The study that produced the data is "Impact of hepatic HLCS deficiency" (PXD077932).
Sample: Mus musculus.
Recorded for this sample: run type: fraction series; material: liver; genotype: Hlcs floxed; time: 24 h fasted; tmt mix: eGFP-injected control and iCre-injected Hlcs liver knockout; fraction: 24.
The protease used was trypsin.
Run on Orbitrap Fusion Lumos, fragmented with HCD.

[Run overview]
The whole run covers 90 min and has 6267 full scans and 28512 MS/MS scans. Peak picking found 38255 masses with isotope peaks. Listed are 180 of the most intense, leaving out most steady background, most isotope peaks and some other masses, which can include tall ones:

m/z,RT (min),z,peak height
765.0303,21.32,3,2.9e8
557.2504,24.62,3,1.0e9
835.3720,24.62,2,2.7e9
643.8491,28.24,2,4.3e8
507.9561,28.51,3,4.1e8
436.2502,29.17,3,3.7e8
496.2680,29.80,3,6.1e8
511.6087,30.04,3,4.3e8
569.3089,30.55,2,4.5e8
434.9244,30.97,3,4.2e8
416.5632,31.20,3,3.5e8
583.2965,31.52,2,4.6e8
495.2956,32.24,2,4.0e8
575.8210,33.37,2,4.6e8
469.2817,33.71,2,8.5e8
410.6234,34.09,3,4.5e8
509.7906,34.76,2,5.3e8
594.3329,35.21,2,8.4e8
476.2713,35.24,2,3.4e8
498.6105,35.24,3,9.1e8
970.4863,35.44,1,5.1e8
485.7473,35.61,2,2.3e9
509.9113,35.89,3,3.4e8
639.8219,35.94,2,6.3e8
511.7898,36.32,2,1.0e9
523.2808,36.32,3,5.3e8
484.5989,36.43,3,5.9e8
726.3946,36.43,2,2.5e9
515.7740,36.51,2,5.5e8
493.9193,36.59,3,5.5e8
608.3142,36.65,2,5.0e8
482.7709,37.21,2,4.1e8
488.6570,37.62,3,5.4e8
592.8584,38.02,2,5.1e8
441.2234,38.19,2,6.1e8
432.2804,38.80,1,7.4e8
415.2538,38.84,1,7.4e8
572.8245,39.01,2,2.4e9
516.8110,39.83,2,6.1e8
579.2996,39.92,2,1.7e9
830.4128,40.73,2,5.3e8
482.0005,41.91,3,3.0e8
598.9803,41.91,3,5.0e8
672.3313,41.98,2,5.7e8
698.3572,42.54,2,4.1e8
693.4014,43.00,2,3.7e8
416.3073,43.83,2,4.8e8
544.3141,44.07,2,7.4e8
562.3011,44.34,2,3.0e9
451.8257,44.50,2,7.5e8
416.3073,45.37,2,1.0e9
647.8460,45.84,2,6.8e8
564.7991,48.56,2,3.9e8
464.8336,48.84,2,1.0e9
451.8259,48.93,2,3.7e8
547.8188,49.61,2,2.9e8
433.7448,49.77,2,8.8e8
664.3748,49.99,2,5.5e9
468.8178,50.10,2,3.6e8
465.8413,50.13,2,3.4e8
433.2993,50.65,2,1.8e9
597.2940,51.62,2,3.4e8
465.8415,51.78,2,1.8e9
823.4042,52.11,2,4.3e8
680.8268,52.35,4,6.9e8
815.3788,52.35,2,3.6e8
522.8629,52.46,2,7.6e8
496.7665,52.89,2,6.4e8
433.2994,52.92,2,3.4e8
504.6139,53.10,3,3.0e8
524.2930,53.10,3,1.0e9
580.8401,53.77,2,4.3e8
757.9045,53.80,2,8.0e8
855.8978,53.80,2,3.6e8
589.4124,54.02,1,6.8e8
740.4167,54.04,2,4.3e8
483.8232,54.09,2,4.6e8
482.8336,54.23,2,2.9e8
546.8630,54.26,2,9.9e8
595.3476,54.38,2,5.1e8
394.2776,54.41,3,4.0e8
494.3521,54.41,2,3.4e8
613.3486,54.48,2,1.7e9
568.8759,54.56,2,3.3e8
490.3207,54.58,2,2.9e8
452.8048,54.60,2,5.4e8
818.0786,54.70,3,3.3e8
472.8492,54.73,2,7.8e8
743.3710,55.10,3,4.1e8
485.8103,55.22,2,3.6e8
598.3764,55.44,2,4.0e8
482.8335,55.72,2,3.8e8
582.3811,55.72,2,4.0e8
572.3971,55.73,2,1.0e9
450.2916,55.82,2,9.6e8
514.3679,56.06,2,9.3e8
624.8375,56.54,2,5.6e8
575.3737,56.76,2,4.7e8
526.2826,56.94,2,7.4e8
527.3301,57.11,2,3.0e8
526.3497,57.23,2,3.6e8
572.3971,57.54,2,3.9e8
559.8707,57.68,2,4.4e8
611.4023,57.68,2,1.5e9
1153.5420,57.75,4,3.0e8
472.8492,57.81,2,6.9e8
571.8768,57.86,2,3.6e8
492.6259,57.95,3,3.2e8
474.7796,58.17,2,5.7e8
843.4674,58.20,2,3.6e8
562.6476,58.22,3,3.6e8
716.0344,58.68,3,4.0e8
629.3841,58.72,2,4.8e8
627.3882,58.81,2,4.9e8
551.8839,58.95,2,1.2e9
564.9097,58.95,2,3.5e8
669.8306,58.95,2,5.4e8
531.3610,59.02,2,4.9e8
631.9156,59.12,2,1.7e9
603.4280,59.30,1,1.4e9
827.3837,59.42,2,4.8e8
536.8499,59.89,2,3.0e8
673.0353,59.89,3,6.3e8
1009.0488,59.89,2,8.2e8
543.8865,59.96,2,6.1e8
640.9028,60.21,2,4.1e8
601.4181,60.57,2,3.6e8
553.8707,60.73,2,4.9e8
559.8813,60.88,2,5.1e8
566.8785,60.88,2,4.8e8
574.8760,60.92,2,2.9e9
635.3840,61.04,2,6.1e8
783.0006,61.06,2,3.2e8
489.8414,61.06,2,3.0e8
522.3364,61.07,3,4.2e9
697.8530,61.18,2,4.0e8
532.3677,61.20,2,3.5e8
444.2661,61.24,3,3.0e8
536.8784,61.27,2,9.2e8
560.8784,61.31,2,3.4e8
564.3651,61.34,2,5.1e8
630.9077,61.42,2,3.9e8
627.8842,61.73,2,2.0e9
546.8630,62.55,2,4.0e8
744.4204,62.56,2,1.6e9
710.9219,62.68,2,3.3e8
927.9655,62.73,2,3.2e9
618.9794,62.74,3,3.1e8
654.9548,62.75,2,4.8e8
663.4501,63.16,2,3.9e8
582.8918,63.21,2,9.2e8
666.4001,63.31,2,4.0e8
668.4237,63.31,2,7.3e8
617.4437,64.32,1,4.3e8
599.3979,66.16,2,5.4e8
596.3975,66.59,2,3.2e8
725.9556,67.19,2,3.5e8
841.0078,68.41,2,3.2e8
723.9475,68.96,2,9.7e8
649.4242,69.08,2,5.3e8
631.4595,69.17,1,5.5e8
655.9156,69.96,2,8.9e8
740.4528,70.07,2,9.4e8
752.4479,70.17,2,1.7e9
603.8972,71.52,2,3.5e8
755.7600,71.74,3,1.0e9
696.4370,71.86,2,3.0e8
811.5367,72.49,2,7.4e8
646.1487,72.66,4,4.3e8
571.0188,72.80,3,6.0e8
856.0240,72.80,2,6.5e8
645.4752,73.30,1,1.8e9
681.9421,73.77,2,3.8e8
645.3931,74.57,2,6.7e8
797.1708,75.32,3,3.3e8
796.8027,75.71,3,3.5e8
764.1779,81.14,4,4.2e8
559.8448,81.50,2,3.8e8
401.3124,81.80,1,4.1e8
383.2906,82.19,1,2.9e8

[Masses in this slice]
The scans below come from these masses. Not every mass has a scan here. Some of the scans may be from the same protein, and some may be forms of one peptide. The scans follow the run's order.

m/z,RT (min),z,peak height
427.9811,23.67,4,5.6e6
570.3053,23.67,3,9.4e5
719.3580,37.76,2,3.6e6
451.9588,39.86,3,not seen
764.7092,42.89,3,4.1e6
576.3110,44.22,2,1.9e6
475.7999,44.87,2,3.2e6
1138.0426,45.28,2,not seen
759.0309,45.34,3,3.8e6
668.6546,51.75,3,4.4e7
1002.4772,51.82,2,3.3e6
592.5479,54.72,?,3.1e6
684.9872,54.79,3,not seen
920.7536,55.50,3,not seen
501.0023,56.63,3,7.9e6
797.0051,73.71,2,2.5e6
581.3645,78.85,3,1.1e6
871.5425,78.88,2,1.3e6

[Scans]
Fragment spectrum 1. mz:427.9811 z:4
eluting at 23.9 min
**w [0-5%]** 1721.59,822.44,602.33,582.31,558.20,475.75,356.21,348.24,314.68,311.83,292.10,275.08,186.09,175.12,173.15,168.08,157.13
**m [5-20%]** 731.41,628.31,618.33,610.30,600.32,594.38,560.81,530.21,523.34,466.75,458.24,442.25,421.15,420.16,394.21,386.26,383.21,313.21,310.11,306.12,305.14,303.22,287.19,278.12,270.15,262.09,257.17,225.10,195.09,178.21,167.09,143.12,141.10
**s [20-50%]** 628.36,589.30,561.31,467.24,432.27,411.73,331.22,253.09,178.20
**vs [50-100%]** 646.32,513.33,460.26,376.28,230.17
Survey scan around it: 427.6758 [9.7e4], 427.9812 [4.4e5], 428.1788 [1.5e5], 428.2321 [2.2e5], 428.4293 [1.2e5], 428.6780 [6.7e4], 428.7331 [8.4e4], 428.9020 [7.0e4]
Fragment ions: {"376.28": "y1", "513.33": "y2", "257.17": "y2^2", "628.36": "y3", "314.68": "y3^2", "383.21": "y4^2", "822.44": "y5", "411.73": "y5^2", "475.75": "y6^2", "560.81": "y8^2", "331.22": "b1", "460.26": "b2", "589.30": "b3", "646.32": "b4", "466.75": "y6-H2O^2", "467.24": "y6-NH3^2", "442.25": "b2-H2O", "628.31": "b4-H2O", "303.22": "a1", "432.27": "a2", "561.31": "a3", "618.33": "a4", "167.09": "internal GH-CO", "186.09": "internal QG", "195.09": "internal GH", "225.10": "internal HD-CO", "253.09": "internal HD", "310.11": "internal GHD", "230.17": "tag ion"}
Putative peptide: [TMT6plex]-TEEGLQGHDHK[TMT6plex] [99%]
Protein: Complex I intermediate-associated protein 30, mitochondrial (Ndufaf1, Q9CWX2)

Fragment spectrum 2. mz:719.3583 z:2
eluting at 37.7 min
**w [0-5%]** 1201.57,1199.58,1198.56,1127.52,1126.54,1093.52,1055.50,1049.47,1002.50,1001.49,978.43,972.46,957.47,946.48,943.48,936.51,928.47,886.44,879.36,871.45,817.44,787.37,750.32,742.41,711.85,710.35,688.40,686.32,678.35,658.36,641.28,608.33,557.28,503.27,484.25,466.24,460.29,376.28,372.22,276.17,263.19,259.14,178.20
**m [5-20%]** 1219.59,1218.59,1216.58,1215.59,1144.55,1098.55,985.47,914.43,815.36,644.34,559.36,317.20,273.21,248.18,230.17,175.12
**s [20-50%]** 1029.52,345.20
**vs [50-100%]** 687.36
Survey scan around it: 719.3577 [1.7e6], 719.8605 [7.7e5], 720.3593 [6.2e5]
Fragment ions: {"175.12": "y1", "276.17": "y2", "460.29": "y4", "559.36": "y5", "688.40": "y6", "817.44": "y7", "946.48": "y8", "1093.52": "y9", "345.20": "b1", "750.32": "b4", "879.36": "b5", "978.43": "b6", "1049.47": "b7", "259.14": "y2-NH3", "372.22": "y3-NH3", "928.47": "y8-H2O", "1029.52": "y9-CH4SO", "557.28": "b3-CH4SO", "686.32": "b4-CH4SO", "815.36": "b5-CH4SO", "914.43": "b6-CH4SO", "985.47": "b7-CH4SO", "1098.55": "b8-CH4SO", "1144.55": "b8-H2O", "317.20": "a1", "687.36": "prec-CH4SO^2", "710.35": "prec-H2O^2", "230.17": "tag ion"}
Putative peptide: [TMT6plex]-N[Deamidated]M[Oxidation]EEEVAITR [99%]
Protein: 2-oxoglutarate dehydrogenase complex component E1 (Ogdh, Q60597)

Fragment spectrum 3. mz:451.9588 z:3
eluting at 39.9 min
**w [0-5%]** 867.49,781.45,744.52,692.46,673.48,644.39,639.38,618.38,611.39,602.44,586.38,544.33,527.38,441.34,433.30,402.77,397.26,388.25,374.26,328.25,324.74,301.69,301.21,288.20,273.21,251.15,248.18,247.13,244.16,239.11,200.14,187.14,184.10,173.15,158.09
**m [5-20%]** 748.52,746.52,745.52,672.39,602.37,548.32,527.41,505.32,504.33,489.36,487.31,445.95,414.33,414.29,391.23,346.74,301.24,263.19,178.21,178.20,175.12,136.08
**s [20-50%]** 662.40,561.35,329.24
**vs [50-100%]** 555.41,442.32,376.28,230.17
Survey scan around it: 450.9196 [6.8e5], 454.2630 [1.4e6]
Fragment ions: {"376.28": "y1", "504.33": "y2", "561.35": "y3", "662.40": "y4", "329.24": "b1", "442.32": "b2", "555.41": "b3", "692.46": "b4", "346.74": "b4^2", "397.26": "b5^2", "487.31": "y2-NH3", "244.16": "y2-NH3^2", "544.33": "y3-NH3", "644.39": "y4-H2O", "781.45": "y5-H2O", "391.23": "y5-H2O^2", "388.25": "b5-H2O^2", "301.24": "a1", "414.33": "a2", "527.41": "a3", "445.95": "prec-H2O^3", "239.11": "internal HT", "251.15": "internal LH", "230.17": "tag ion"}
Putative peptide: [TMT6plex]-VLLHTGQK[TMT6plex] [99%]
Protein: Aldo-keto reductase family 1 member A1 (Akr1a1, Q9JII6)

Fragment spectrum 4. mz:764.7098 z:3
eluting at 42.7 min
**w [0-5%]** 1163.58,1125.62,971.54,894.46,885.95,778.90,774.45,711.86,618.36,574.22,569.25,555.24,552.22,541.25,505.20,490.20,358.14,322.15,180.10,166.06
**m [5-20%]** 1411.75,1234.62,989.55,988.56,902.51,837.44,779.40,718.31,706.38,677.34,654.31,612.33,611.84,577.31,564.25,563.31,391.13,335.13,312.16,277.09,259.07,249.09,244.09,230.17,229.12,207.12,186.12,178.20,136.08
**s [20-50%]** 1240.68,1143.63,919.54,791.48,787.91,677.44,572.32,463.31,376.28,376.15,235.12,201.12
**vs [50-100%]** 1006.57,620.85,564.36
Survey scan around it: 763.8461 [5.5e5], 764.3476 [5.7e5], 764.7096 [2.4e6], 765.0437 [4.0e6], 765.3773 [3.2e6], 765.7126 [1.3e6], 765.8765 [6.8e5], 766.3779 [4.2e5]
Fragment ions: {"376.28": "y1", "463.31": "y2", "564.36": "y3", "677.44": "y4", "791.48": "y5", "919.54": "y6", "1006.57": "y7", "1143.63": "y8", "572.32": "y8^2", "1240.68": "y9", "620.85": "y9^2", "1411.75": "y11", "706.38": "y11^2", "787.91": "y12^2", "837.44": "y13^2", "894.46": "y14^2", "229.12": "b2", "376.15": "b3", "505.20": "b4", "718.31": "b6", "774.45": "y5-NH3", "902.51": "y6-NH3", "988.56": "y7-H2O", "989.55": "y7-NH3", "1125.62": "y8-H2O", "563.31": "y8-H2O^2", "611.84": "y9-H2O^2", "612.33": "y9-NH3^2", "778.90": "y12-H2O^2", "779.40": "y12-NH3^2", "885.95": "y14-NH3^2", "312.16": "b3-CH4SO", "358.14": "b3-H2O", "555.24": "b5-CH4SO", "654.31": "b6-CH4SO", "201.12": "a2", "207.12": "internal PH-CO", "235.12": "internal PH", "244.09": "internal EN", "249.09": "internal M[Oxidation]E-CO", "259.07": "internal M[Oxidation]E-H2O", "277.09": "internal M[Oxidation]E", "322.15": "internal PHS", "335.13": "internal YGN", "391.13": "internal M[Oxidation]EN", "490.20": "internal M[Oxidation]ENV", "564.25": "internal PHSQN", "677.34": "internal PHSQNI", "136.08": "Y immonium", "230.17": "tag ion"}
Putative peptide: DLM[Oxidation]ENVYGNPHSQNITSK[TMT6plex] [99%]
Protein: Molybdenum cofactor sulfurase (Mocos, Q14CH1)

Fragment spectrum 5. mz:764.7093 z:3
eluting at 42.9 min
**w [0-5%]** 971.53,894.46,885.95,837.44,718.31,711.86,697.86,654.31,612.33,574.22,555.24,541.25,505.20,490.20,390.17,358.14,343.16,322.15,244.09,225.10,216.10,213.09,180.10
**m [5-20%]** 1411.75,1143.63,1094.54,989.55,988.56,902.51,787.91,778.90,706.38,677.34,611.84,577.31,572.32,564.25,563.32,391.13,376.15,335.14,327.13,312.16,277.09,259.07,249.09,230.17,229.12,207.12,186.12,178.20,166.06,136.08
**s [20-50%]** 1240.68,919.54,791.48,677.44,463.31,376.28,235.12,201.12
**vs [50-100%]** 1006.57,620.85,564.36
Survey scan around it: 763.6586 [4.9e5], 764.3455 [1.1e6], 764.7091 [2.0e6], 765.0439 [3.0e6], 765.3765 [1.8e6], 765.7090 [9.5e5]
The same precursor as scan 4 and at about the same time. Shared peaks include scan 4's y8^2, y9, y9^2, y11, y11^2, y12^2, y13^2 and y14^2.
Fragment ions: {"376.28": "y1", "463.31": "y2", "564.36": "y3", "677.44": "y4", "791.48": "y5", "919.54": "y6", "1006.57": "y7", "1143.63": "y8", "572.32": "y8^2", "1240.68": "y9", "620.85": "y9^2", "1411.75": "y11", "706.38": "y11^2", "787.91": "y12^2", "837.44": "y13^2", "894.46": "y14^2", "229.12": "b2", "376.15": "b3", "505.20": "b4", "718.31": "b6", "902.51": "y6-NH3", "988.56": "y7-H2O", "989.55": "y7-NH3", "563.32": "y8-H2O^2", "611.84": "y9-H2O^2", "612.33": "y9-NH3^2", "697.86": "y11-NH3^2", "778.90": "y12-H2O^2", "885.95": "y14-NH3^2", "312.16": "b3-CH4SO", "358.14": "b3-H2O", "555.24": "b5-CH4SO", "654.31": "b6-CH4SO", "201.12": "a2", "207.12": "internal PH-CO", "216.10": "internal SQ", "225.10": "internal HS", "235.12": "internal PH", "244.09": "internal EN", "249.09": "internal M[Oxidation]E-CO", "259.07": "internal M[Oxidation]E-H2O", "277.09": "internal M[Oxidation]E", "322.15": "internal PHS", "335.14": "internal YGN", "343.16": "internal ENV", "390.17": "internal LM[Oxidation]E", "391.13": "internal M[Oxidation]EN", "490.20": "internal M[Oxidation]ENV", "564.25": "internal PHSQN", "677.34": "internal PHSQNI", "136.08": "Y immonium", "230.17": "tag ion"}
Putative peptide: DLM[Oxidation]ENVYGNPHSQNITSK[TMT6plex] [99%]
Protein: Molybdenum cofactor sulfurase (Mocos, Q14CH1)

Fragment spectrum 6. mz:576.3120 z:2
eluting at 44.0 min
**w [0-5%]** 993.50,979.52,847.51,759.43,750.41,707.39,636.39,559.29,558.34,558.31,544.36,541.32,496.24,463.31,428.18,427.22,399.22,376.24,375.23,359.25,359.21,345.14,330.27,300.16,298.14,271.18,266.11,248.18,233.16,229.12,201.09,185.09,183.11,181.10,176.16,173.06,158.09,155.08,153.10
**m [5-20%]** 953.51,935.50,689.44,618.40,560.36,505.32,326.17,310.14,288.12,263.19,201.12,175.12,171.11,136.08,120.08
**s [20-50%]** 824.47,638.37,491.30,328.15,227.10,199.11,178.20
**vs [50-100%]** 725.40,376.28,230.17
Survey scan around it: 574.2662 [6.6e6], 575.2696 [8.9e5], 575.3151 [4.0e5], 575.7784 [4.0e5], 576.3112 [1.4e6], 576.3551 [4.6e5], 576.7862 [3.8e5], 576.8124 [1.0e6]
Fragment ions: {"376.28": "y1", "491.30": "y2", "638.37": "y3", "725.40": "y4", "824.47": "y5", "953.51": "y6", "199.11": "b2", "328.15": "b3", "427.22": "b4", "359.25": "y1-NH3", "707.39": "y4-H2O", "935.50": "y6-H2O", "181.10": "b2-H2O", "310.14": "b3-H2O", "496.24": "b5-H2O", "171.11": "a2", "300.16": "a3", "399.22": "a4", "201.12": "internal EV-CO", "227.10": "internal PE", "229.12": "internal EV", "326.17": "internal PEV", "120.08": "F immonium", "230.17": "tag ion"}
Putative peptide: TPEVSFDK[TMT6plex] [99%]
Protein: Complex I intermediate-associated protein 30, mitochondrial (Ndufaf1, Q9CWX2)

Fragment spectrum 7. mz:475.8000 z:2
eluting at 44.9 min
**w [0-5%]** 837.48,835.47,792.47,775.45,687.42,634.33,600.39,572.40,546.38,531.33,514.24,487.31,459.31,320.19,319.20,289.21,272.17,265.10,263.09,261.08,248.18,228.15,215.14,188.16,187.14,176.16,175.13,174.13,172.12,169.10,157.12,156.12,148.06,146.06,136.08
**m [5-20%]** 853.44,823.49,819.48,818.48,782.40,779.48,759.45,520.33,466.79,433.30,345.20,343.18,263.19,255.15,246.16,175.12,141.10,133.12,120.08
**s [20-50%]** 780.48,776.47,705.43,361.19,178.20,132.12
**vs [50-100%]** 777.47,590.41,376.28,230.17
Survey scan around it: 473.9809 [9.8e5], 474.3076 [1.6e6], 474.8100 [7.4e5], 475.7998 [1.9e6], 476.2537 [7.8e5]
Fragment ions: none made
Putative peptide: no reliable match

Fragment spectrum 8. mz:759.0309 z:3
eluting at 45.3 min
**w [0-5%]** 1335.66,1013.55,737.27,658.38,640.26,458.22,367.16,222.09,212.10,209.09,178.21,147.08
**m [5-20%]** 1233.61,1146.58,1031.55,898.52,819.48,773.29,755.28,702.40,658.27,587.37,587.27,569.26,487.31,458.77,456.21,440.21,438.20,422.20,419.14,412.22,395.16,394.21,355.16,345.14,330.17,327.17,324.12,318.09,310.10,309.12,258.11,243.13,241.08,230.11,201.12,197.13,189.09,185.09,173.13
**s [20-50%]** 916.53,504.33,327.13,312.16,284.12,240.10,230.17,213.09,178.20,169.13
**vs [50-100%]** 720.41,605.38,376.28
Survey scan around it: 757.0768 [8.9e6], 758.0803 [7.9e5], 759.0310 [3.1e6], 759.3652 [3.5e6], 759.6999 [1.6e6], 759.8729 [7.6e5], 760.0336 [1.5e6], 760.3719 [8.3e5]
Fragment ions: {"376.28": "y1", "504.33": "y2", "605.38": "y3", "720.41": "y4", "819.48": "y5", "916.53": "y6", "458.77": "y6^2", "1031.55": "y7", "1146.58": "y8", "1233.61": "y9", "258.11": "b2", "345.14": "b3", "458.22": "b4", "587.27": "b5", "487.31": "y2-NH3", "587.37": "y3-H2O", "702.40": "y4-H2O", "898.52": "y6-H2O", "1013.55": "y7-H2O", "240.10": "b2-H2O", "241.08": "b2-NH3", "327.13": "b3-H2O", "440.21": "b4-H2O", "569.26": "b5-H2O", "230.11": "a2", "169.13": "internal PV-CO", "173.13": "internal SL-CO", "185.09": "internal PD-CO", "189.09": "internal TS", "197.13": "internal PV", "201.12": "internal SL", "213.09": "internal PD", "243.13": "internal LE", "284.12": "internal PDA", "312.16": "internal DPV", "318.09": "internal SDD", "330.17": "internal SLE", "355.16": "internal PDAA", "419.14": "internal TSDD", "456.21": "internal PDAAT", "230.17": "tag ion"}
Putative peptide: EQSLEPDAATSDDPVDTQK[TMT6plex] [99%]
Protein: Rab-interacting lysosomal protein (Rilp, Q5ND29)

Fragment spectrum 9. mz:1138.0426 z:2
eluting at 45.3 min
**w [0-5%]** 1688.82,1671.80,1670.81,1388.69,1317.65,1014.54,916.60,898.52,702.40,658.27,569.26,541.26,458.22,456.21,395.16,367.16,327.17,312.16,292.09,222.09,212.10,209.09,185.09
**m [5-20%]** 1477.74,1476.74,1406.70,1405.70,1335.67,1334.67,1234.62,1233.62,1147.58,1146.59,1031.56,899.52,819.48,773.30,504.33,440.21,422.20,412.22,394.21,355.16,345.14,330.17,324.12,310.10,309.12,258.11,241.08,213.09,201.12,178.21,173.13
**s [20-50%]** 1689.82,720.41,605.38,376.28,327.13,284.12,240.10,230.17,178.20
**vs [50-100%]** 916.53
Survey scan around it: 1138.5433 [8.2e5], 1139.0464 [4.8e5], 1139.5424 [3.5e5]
The same neutral mass as scan 8, in a different charge state and at about the same time. Recurring here: that scan's y2, y3, y4, y5, y6, y7, y8 and y9.
Fragment ions: {"376.28": "y1", "504.33": "y2", "605.38": "y3", "720.41": "y4", "819.48": "y5", "916.53": "y6", "1031.56": "y7", "1146.59": "y8", "1233.62": "y9", "1334.67": "y10", "1405.70": "y11", "1476.74": "y12", "1688.82": "y14", "258.11": "b2", "345.14": "b3", "458.22": "b4", "702.40": "y4-H2O", "898.52": "y6-H2O", "1317.65": "y10-NH3", "1670.81": "y14-H2O", "1671.80": "y14-NH3", "240.10": "b2-H2O", "241.08": "b2-NH3", "327.13": "b3-H2O", "440.21": "b4-H2O", "569.26": "b5-H2O", "173.13": "internal SL-CO", "185.09": "internal PD-CO", "201.12": "internal SL", "213.09": "internal PD", "284.12": "internal PDA", "312.16": "internal DPV", "330.17": "internal SLE", "355.16": "internal PDAA", "456.21": "internal PDAAT", "541.26": "internal PVDTQ", "230.17": "tag ion", "1147.58": "y8 isotope", "1234.62": "y9 isotope", "1335.67": "y10 isotope", "1406.70": "y11 isotope", "1477.74": "y12 isotope"}
Putative peptide: EQSLEPDAATSDDPVDTQK[TMT6plex] [99%]
Protein: Rab-interacting lysosomal protein (Rilp, Q5ND29)

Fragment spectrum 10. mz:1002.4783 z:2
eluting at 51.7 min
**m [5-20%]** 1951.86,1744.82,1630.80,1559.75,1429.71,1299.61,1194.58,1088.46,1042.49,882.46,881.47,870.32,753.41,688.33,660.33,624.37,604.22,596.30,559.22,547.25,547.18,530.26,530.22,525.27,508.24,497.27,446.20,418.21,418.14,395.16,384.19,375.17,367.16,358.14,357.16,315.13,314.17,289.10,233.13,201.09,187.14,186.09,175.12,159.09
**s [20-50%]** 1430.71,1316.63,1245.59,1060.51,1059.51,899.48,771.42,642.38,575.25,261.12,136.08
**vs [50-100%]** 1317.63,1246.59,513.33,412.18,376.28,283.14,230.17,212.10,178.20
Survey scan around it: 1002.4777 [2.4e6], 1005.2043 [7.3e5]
Fragment ions: {"376.28": "y1", "513.33": "y2", "642.38": "y3", "771.42": "y4", "899.48": "y5", "1059.51": "y6", "1245.59": "y7", "1316.63": "y8", "1429.71": "y9", "261.12": "b2", "375.17": "b3", "446.20": "b4", "575.25": "b5", "688.33": "b6", "624.37": "y3-H2O", "753.41": "y4-H2O", "881.47": "y5-H2O", "882.46": "y5-NH3", "357.16": "b3-H2O", "358.14": "b3-NH3", "1088.46": "b9-NH3", "233.13": "a2", "418.21": "a4", "547.25": "a5", "660.33": "a6", "186.09": "internal NA", "201.09": "internal AE", "212.10": "internal PN", "283.14": "internal PNA", "289.10": "internal C[Carbamidomethyl]Q", "314.17": "internal AEL", "315.13": "internal NAE", "412.18": "internal PNAE", "418.14": "internal C[Carbamidomethyl]QE", "525.27": "internal PNAEL", "547.18": "internal C[Carbamidomethyl]QEE", "596.30": "internal PNAELA", "604.22": "internal WC[Carbamidomethyl]QE", "136.08": "Y immonium", "159.09": "W immonium", "230.17": "tag ion", "1060.51": "y6 isotope", "1246.59": "y7 isotope"}
Putative peptide: YPNAELAWC[Carbamidomethyl]QEEHK[TMT6plex] [99%]
Protein: 2-oxoglutarate dehydrogenase complex component E1 (Ogdh, Q60597)

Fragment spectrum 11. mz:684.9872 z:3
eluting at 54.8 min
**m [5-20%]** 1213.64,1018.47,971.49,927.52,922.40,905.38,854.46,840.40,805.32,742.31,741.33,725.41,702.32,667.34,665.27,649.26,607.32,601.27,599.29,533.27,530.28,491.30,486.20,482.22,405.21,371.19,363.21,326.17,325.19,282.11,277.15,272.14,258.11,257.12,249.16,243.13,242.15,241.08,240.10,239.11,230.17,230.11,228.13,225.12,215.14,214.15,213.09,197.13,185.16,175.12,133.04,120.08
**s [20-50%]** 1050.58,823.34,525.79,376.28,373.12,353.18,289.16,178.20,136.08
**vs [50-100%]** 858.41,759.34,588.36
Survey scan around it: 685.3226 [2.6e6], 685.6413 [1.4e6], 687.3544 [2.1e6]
Fragment ions: {"175.12": "y1", "289.16": "y2", "665.27": "y5", "823.34": "y7", "922.40": "y8", "277.15": "b2", "405.21": "b3", "533.27": "b4", "905.38": "b7", "1018.47": "b8", "272.14": "y2-NH3", "601.27": "y5-CH4SO", "702.32": "y6-CH4SO", "759.34": "y7-CH4SO", "805.32": "y7-H2O", "858.41": "y8-CH4SO", "971.49": "y9-CH4SO", "249.16": "a2", "373.12": "internal PDC[Carbamidomethyl]", "486.20": "internal PDC[Carbamidomethyl]L", "599.29": "internal PDC[Carbamidomethyl]LL", "133.04": "C(cam) immonium", "136.08": "Y immonium"}
Putative peptide: YLQQPDC[Carbamidomethyl]LLVGTNM[Oxidation]DNR [99%]
Protein: Glycerol-3-phosphate phosphatase (Pgp, Q8CHP8)

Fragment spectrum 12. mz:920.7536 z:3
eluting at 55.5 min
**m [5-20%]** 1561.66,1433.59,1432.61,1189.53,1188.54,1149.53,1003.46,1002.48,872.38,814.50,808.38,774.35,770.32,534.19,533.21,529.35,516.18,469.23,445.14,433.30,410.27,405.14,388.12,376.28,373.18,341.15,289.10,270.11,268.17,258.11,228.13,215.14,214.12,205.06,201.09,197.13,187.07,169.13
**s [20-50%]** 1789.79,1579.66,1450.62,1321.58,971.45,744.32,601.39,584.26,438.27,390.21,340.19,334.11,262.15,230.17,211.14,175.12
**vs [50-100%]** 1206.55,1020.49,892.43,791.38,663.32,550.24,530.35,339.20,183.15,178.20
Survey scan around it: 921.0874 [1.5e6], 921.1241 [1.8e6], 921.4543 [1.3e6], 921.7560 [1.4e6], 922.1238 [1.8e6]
Fragment ions: {"175.12": "y1", "262.15": "y2", "390.21": "y3", "550.24": "y4", "663.32": "y5", "791.38": "y6", "892.43": "y7", "1020.49": "y8", "1149.53": "y9", "1206.55": "y10", "1321.58": "y11", "1450.62": "y12", "1579.66": "y13", "1789.79": "y15", "201.09": "b2", "258.11": "b3", "405.14": "b4", "534.19": "b5", "744.32": "b7", "872.38": "b8", "971.45": "b9", "373.18": "y3-NH3", "533.21": "y4-NH3", "774.35": "y6-NH3", "1002.48": "y8-H2O", "1003.46": "y8-NH3", "1188.54": "y10-H2O", "1189.53": "y10-NH3", "1432.61": "y12-H2O", "1433.59": "y12-NH3", "1561.66": "y13-H2O", "341.15": "b4-CH4SO", "516.18": "b5-H2O", "808.38": "b8-CH4SO", "169.13": "internal VP-CO", "183.15": "internal PI-CO", "187.07": "internal EG", "197.13": "internal VP", "205.06": "internal GM[Oxidation]", "211.14": "internal PI", "228.13": "internal QV", "289.10": "internal C[Carbamidomethyl]Q", "334.11": "internal EGM[Oxidation]", "339.20": "internal PIQ", "340.19": "internal EPI", "438.27": "internal PIQV", "469.23": "internal PLEE", "584.26": "internal PLEED"}
Putative peptide: AEGM[Oxidation]EPIQVPLEEDGEQTQIC[Carbamidomethyl]QSR [99%]
Protein: Molybdenum cofactor sulfurase (Mocos, Q14CH1)

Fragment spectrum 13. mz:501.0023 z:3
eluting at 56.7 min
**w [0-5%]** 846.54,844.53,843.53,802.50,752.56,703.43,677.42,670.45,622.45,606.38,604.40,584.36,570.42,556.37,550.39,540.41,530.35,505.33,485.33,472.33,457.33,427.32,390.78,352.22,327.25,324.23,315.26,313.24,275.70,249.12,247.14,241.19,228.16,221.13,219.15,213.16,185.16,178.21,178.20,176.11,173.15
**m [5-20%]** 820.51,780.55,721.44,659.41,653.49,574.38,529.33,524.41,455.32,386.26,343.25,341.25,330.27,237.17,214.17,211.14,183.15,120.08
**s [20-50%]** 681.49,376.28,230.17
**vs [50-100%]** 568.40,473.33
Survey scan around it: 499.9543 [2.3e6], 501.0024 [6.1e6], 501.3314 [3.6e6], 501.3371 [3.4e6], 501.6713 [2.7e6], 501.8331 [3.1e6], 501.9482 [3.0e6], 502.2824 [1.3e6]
Fragment ions: {"376.28": "y1", "473.33": "y2", "237.17": "y2^2", "574.38": "y3", "721.44": "y4", "820.51": "y5", "455.32": "b2", "228.16": "b2^2", "568.40": "b3", "681.49": "b4", "341.25": "b4^2", "780.55": "b5", "390.78": "b5^2", "556.37": "y3-H2O", "703.43": "y4-H2O", "352.22": "y4-H2O^2", "802.50": "y5-H2O", "550.39": "b3-H2O", "275.70": "b3-H2O^2", "330.27": "a1", "427.32": "a2", "540.41": "a3", "653.49": "a4", "752.56": "a5", "183.15": "internal PL-CO", "185.16": "internal IV-CO", "211.14": "internal PL", "213.16": "internal IV", "219.15": "internal VF-CO", "221.13": "internal FT-CO", "247.14": "internal VF", "249.12": "internal FT", "324.23": "internal PLI", "120.08": "F immonium", "230.17": "tag ion"}
Putative peptide: K[TMT6plex]PLIVFTPK[TMT6plex] [95%]
Protein: 2-oxoglutarate dehydrogenase complex component E1 (Ogdh, Q60597)

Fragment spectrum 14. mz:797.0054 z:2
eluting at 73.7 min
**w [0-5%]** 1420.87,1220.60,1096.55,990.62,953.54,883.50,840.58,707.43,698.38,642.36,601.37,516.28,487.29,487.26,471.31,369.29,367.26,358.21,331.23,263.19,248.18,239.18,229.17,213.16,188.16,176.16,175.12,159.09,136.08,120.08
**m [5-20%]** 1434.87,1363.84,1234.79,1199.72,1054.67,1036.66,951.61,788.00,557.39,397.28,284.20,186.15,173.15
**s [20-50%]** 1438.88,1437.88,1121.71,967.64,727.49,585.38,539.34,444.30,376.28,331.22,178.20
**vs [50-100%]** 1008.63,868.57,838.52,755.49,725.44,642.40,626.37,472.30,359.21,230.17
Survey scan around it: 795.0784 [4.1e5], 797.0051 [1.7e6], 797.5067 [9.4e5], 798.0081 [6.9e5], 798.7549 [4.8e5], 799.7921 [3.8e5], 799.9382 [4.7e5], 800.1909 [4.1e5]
Fragment ions: {"376.28": "y1", "539.34": "y2", "626.37": "y3", "725.44": "y4", "838.52": "y5", "951.61": "y6", "1008.63": "y7", "1121.71": "y8", "1234.79": "y9", "359.21": "b1", "472.30": "b2", "585.38": "b3", "642.40": "b4", "755.49": "b5", "868.57": "b6", "967.64": "b7", "1054.67": "b8", "707.43": "y4-H2O", "990.62": "y7-H2O", "1036.66": "b8-H2O", "1199.72": "b9-H2O", "331.22": "a1", "444.30": "a2", "557.39": "a3", "727.49": "a5", "840.58": "a6", "788.00": "prec-H2O^2", "213.16": "internal LV", "284.20": "internal LLG", "397.28": "internal LLGI", "136.08": "Y immonium", "230.17": "tag ion"}
Putative peptide: [TMT6plex]-ELLGILVSYK[TMT6plex] [50%] / [TMT6plex]-EILGIIVSYK[TMT6plex] [50%]
The sequence fits with Ile and with Leu.
Protein: Arrestin-C (Arr3, Q9EQP6) (or a close relative)

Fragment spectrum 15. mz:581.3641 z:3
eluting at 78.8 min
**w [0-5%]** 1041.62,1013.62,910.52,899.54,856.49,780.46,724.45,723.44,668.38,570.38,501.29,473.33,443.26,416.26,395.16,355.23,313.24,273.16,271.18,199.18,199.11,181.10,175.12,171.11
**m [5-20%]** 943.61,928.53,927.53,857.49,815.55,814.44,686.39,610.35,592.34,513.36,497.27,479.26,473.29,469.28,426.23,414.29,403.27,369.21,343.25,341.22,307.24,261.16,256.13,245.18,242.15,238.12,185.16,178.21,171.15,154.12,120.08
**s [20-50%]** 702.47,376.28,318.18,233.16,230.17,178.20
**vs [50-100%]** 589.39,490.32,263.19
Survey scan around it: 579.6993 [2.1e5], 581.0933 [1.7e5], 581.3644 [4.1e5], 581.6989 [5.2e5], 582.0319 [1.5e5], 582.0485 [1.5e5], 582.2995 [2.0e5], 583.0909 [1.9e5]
Fragment ions: {"376.28": "y1", "490.32": "y2", "589.39": "y3", "702.47": "y4", "815.55": "y5", "943.61": "y7", "261.16": "b2", "318.18": "b3", "686.39": "b7", "856.49": "b9", "927.53": "b10", "473.29": "y2-NH3", "668.38": "b7-H2O", "233.16": "a2", "899.54": "a10", "171.11": "internal GL", "181.10": "internal PT-H2O", "199.11": "internal PT", "238.12": "internal PTG-H2O", "242.15": "internal LGA", "256.13": "internal PTG", "355.23": "internal LGAL", "369.21": "internal GLPT", "426.23": "internal PTGLG", "497.27": "internal PTGLGA", "120.08": "F immonium", "230.17": "tag ion", "857.49": "b9 isotope"}
Putative peptide: IFGLPTGLGALLVNK[TMT6plex] [99%]
Protein: Molybdenum cofactor sulfurase (Mocos, Q14CH1)

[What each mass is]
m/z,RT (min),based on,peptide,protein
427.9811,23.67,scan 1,[TMT6plex]-TEEGLQGHDHK[TMT6plex],Ndufaf1
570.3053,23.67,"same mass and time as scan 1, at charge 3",[TMT6plex]-TEEGLQGHDHK[TMT6plex],Ndufaf1
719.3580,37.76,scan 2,[TMT6plex]-N[Deamidated]M[Oxidation]EEEVAITR,Ogdh
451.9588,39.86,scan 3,[TMT6plex]-VLLHTGQK[TMT6plex],Akr1a1
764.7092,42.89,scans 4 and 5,DLM[Oxidation]ENVYGNPHSQNITSK[TMT6plex],Mocos
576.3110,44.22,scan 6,TPEVSFDK[TMT6plex],Ndufaf1
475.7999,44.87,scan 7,not assigned,-
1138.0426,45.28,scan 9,EQSLEPDAATSDDPVDTQK[TMT6plex],Rilp
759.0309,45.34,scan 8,EQSLEPDAATSDDPVDTQK[TMT6plex],Rilp
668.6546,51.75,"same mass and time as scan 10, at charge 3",YPNAELAWC[Carbamidomethyl]QEEHK[TMT6plex],Ogdh
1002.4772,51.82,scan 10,YPNAELAWC[Carbamidomethyl]QEEHK[TMT6plex],Ogdh
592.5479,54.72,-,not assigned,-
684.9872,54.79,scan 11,YLQQPDC[Carbamidomethyl]LLVGTNM[Oxidation]DNR,Pgp
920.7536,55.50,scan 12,AEGM[Oxidation]EPIQVPLEEDGEQTQIC[Carbamidomethyl]QSR,Mocos
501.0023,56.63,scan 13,K[TMT6plex]PLIVFTPK[TMT6plex],Ogdh
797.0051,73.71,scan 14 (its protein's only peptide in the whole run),[TMT6plex]-ELLGILVSYK[TMT6plex] (I or L uncertain),Arr3 (or a close relative) (rests on one peptide)
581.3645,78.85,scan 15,IFGLPTGLGALLVNK[TMT6plex],Mocos
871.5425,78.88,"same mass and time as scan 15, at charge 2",IFGLPTGLGALLVNK[TMT6plex],Mocos

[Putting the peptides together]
- Scans 1 and 6: 2 peptides of Complex I intermediate-associated protein 30, mitochondrial (Ndufaf1, Q9CWX2). These scans cover residues 56-66 and 78-85 of its 328 residues.
- Scans 2, 10 and 13: 3 peptides of 2-oxoglutarate dehydrogenase complex component E1 (Ogdh, Q60597). These scans cover residues 852-860, 920-929 and 948-961 of its 1023 residues.
- Scans 4, 5, 12 and 15: 3 peptides of Molybdenum cofactor sulfurase (Mocos, Q14CH1). These scans cover residues 71-88, 265-279 and 640-663 of its 862 residues.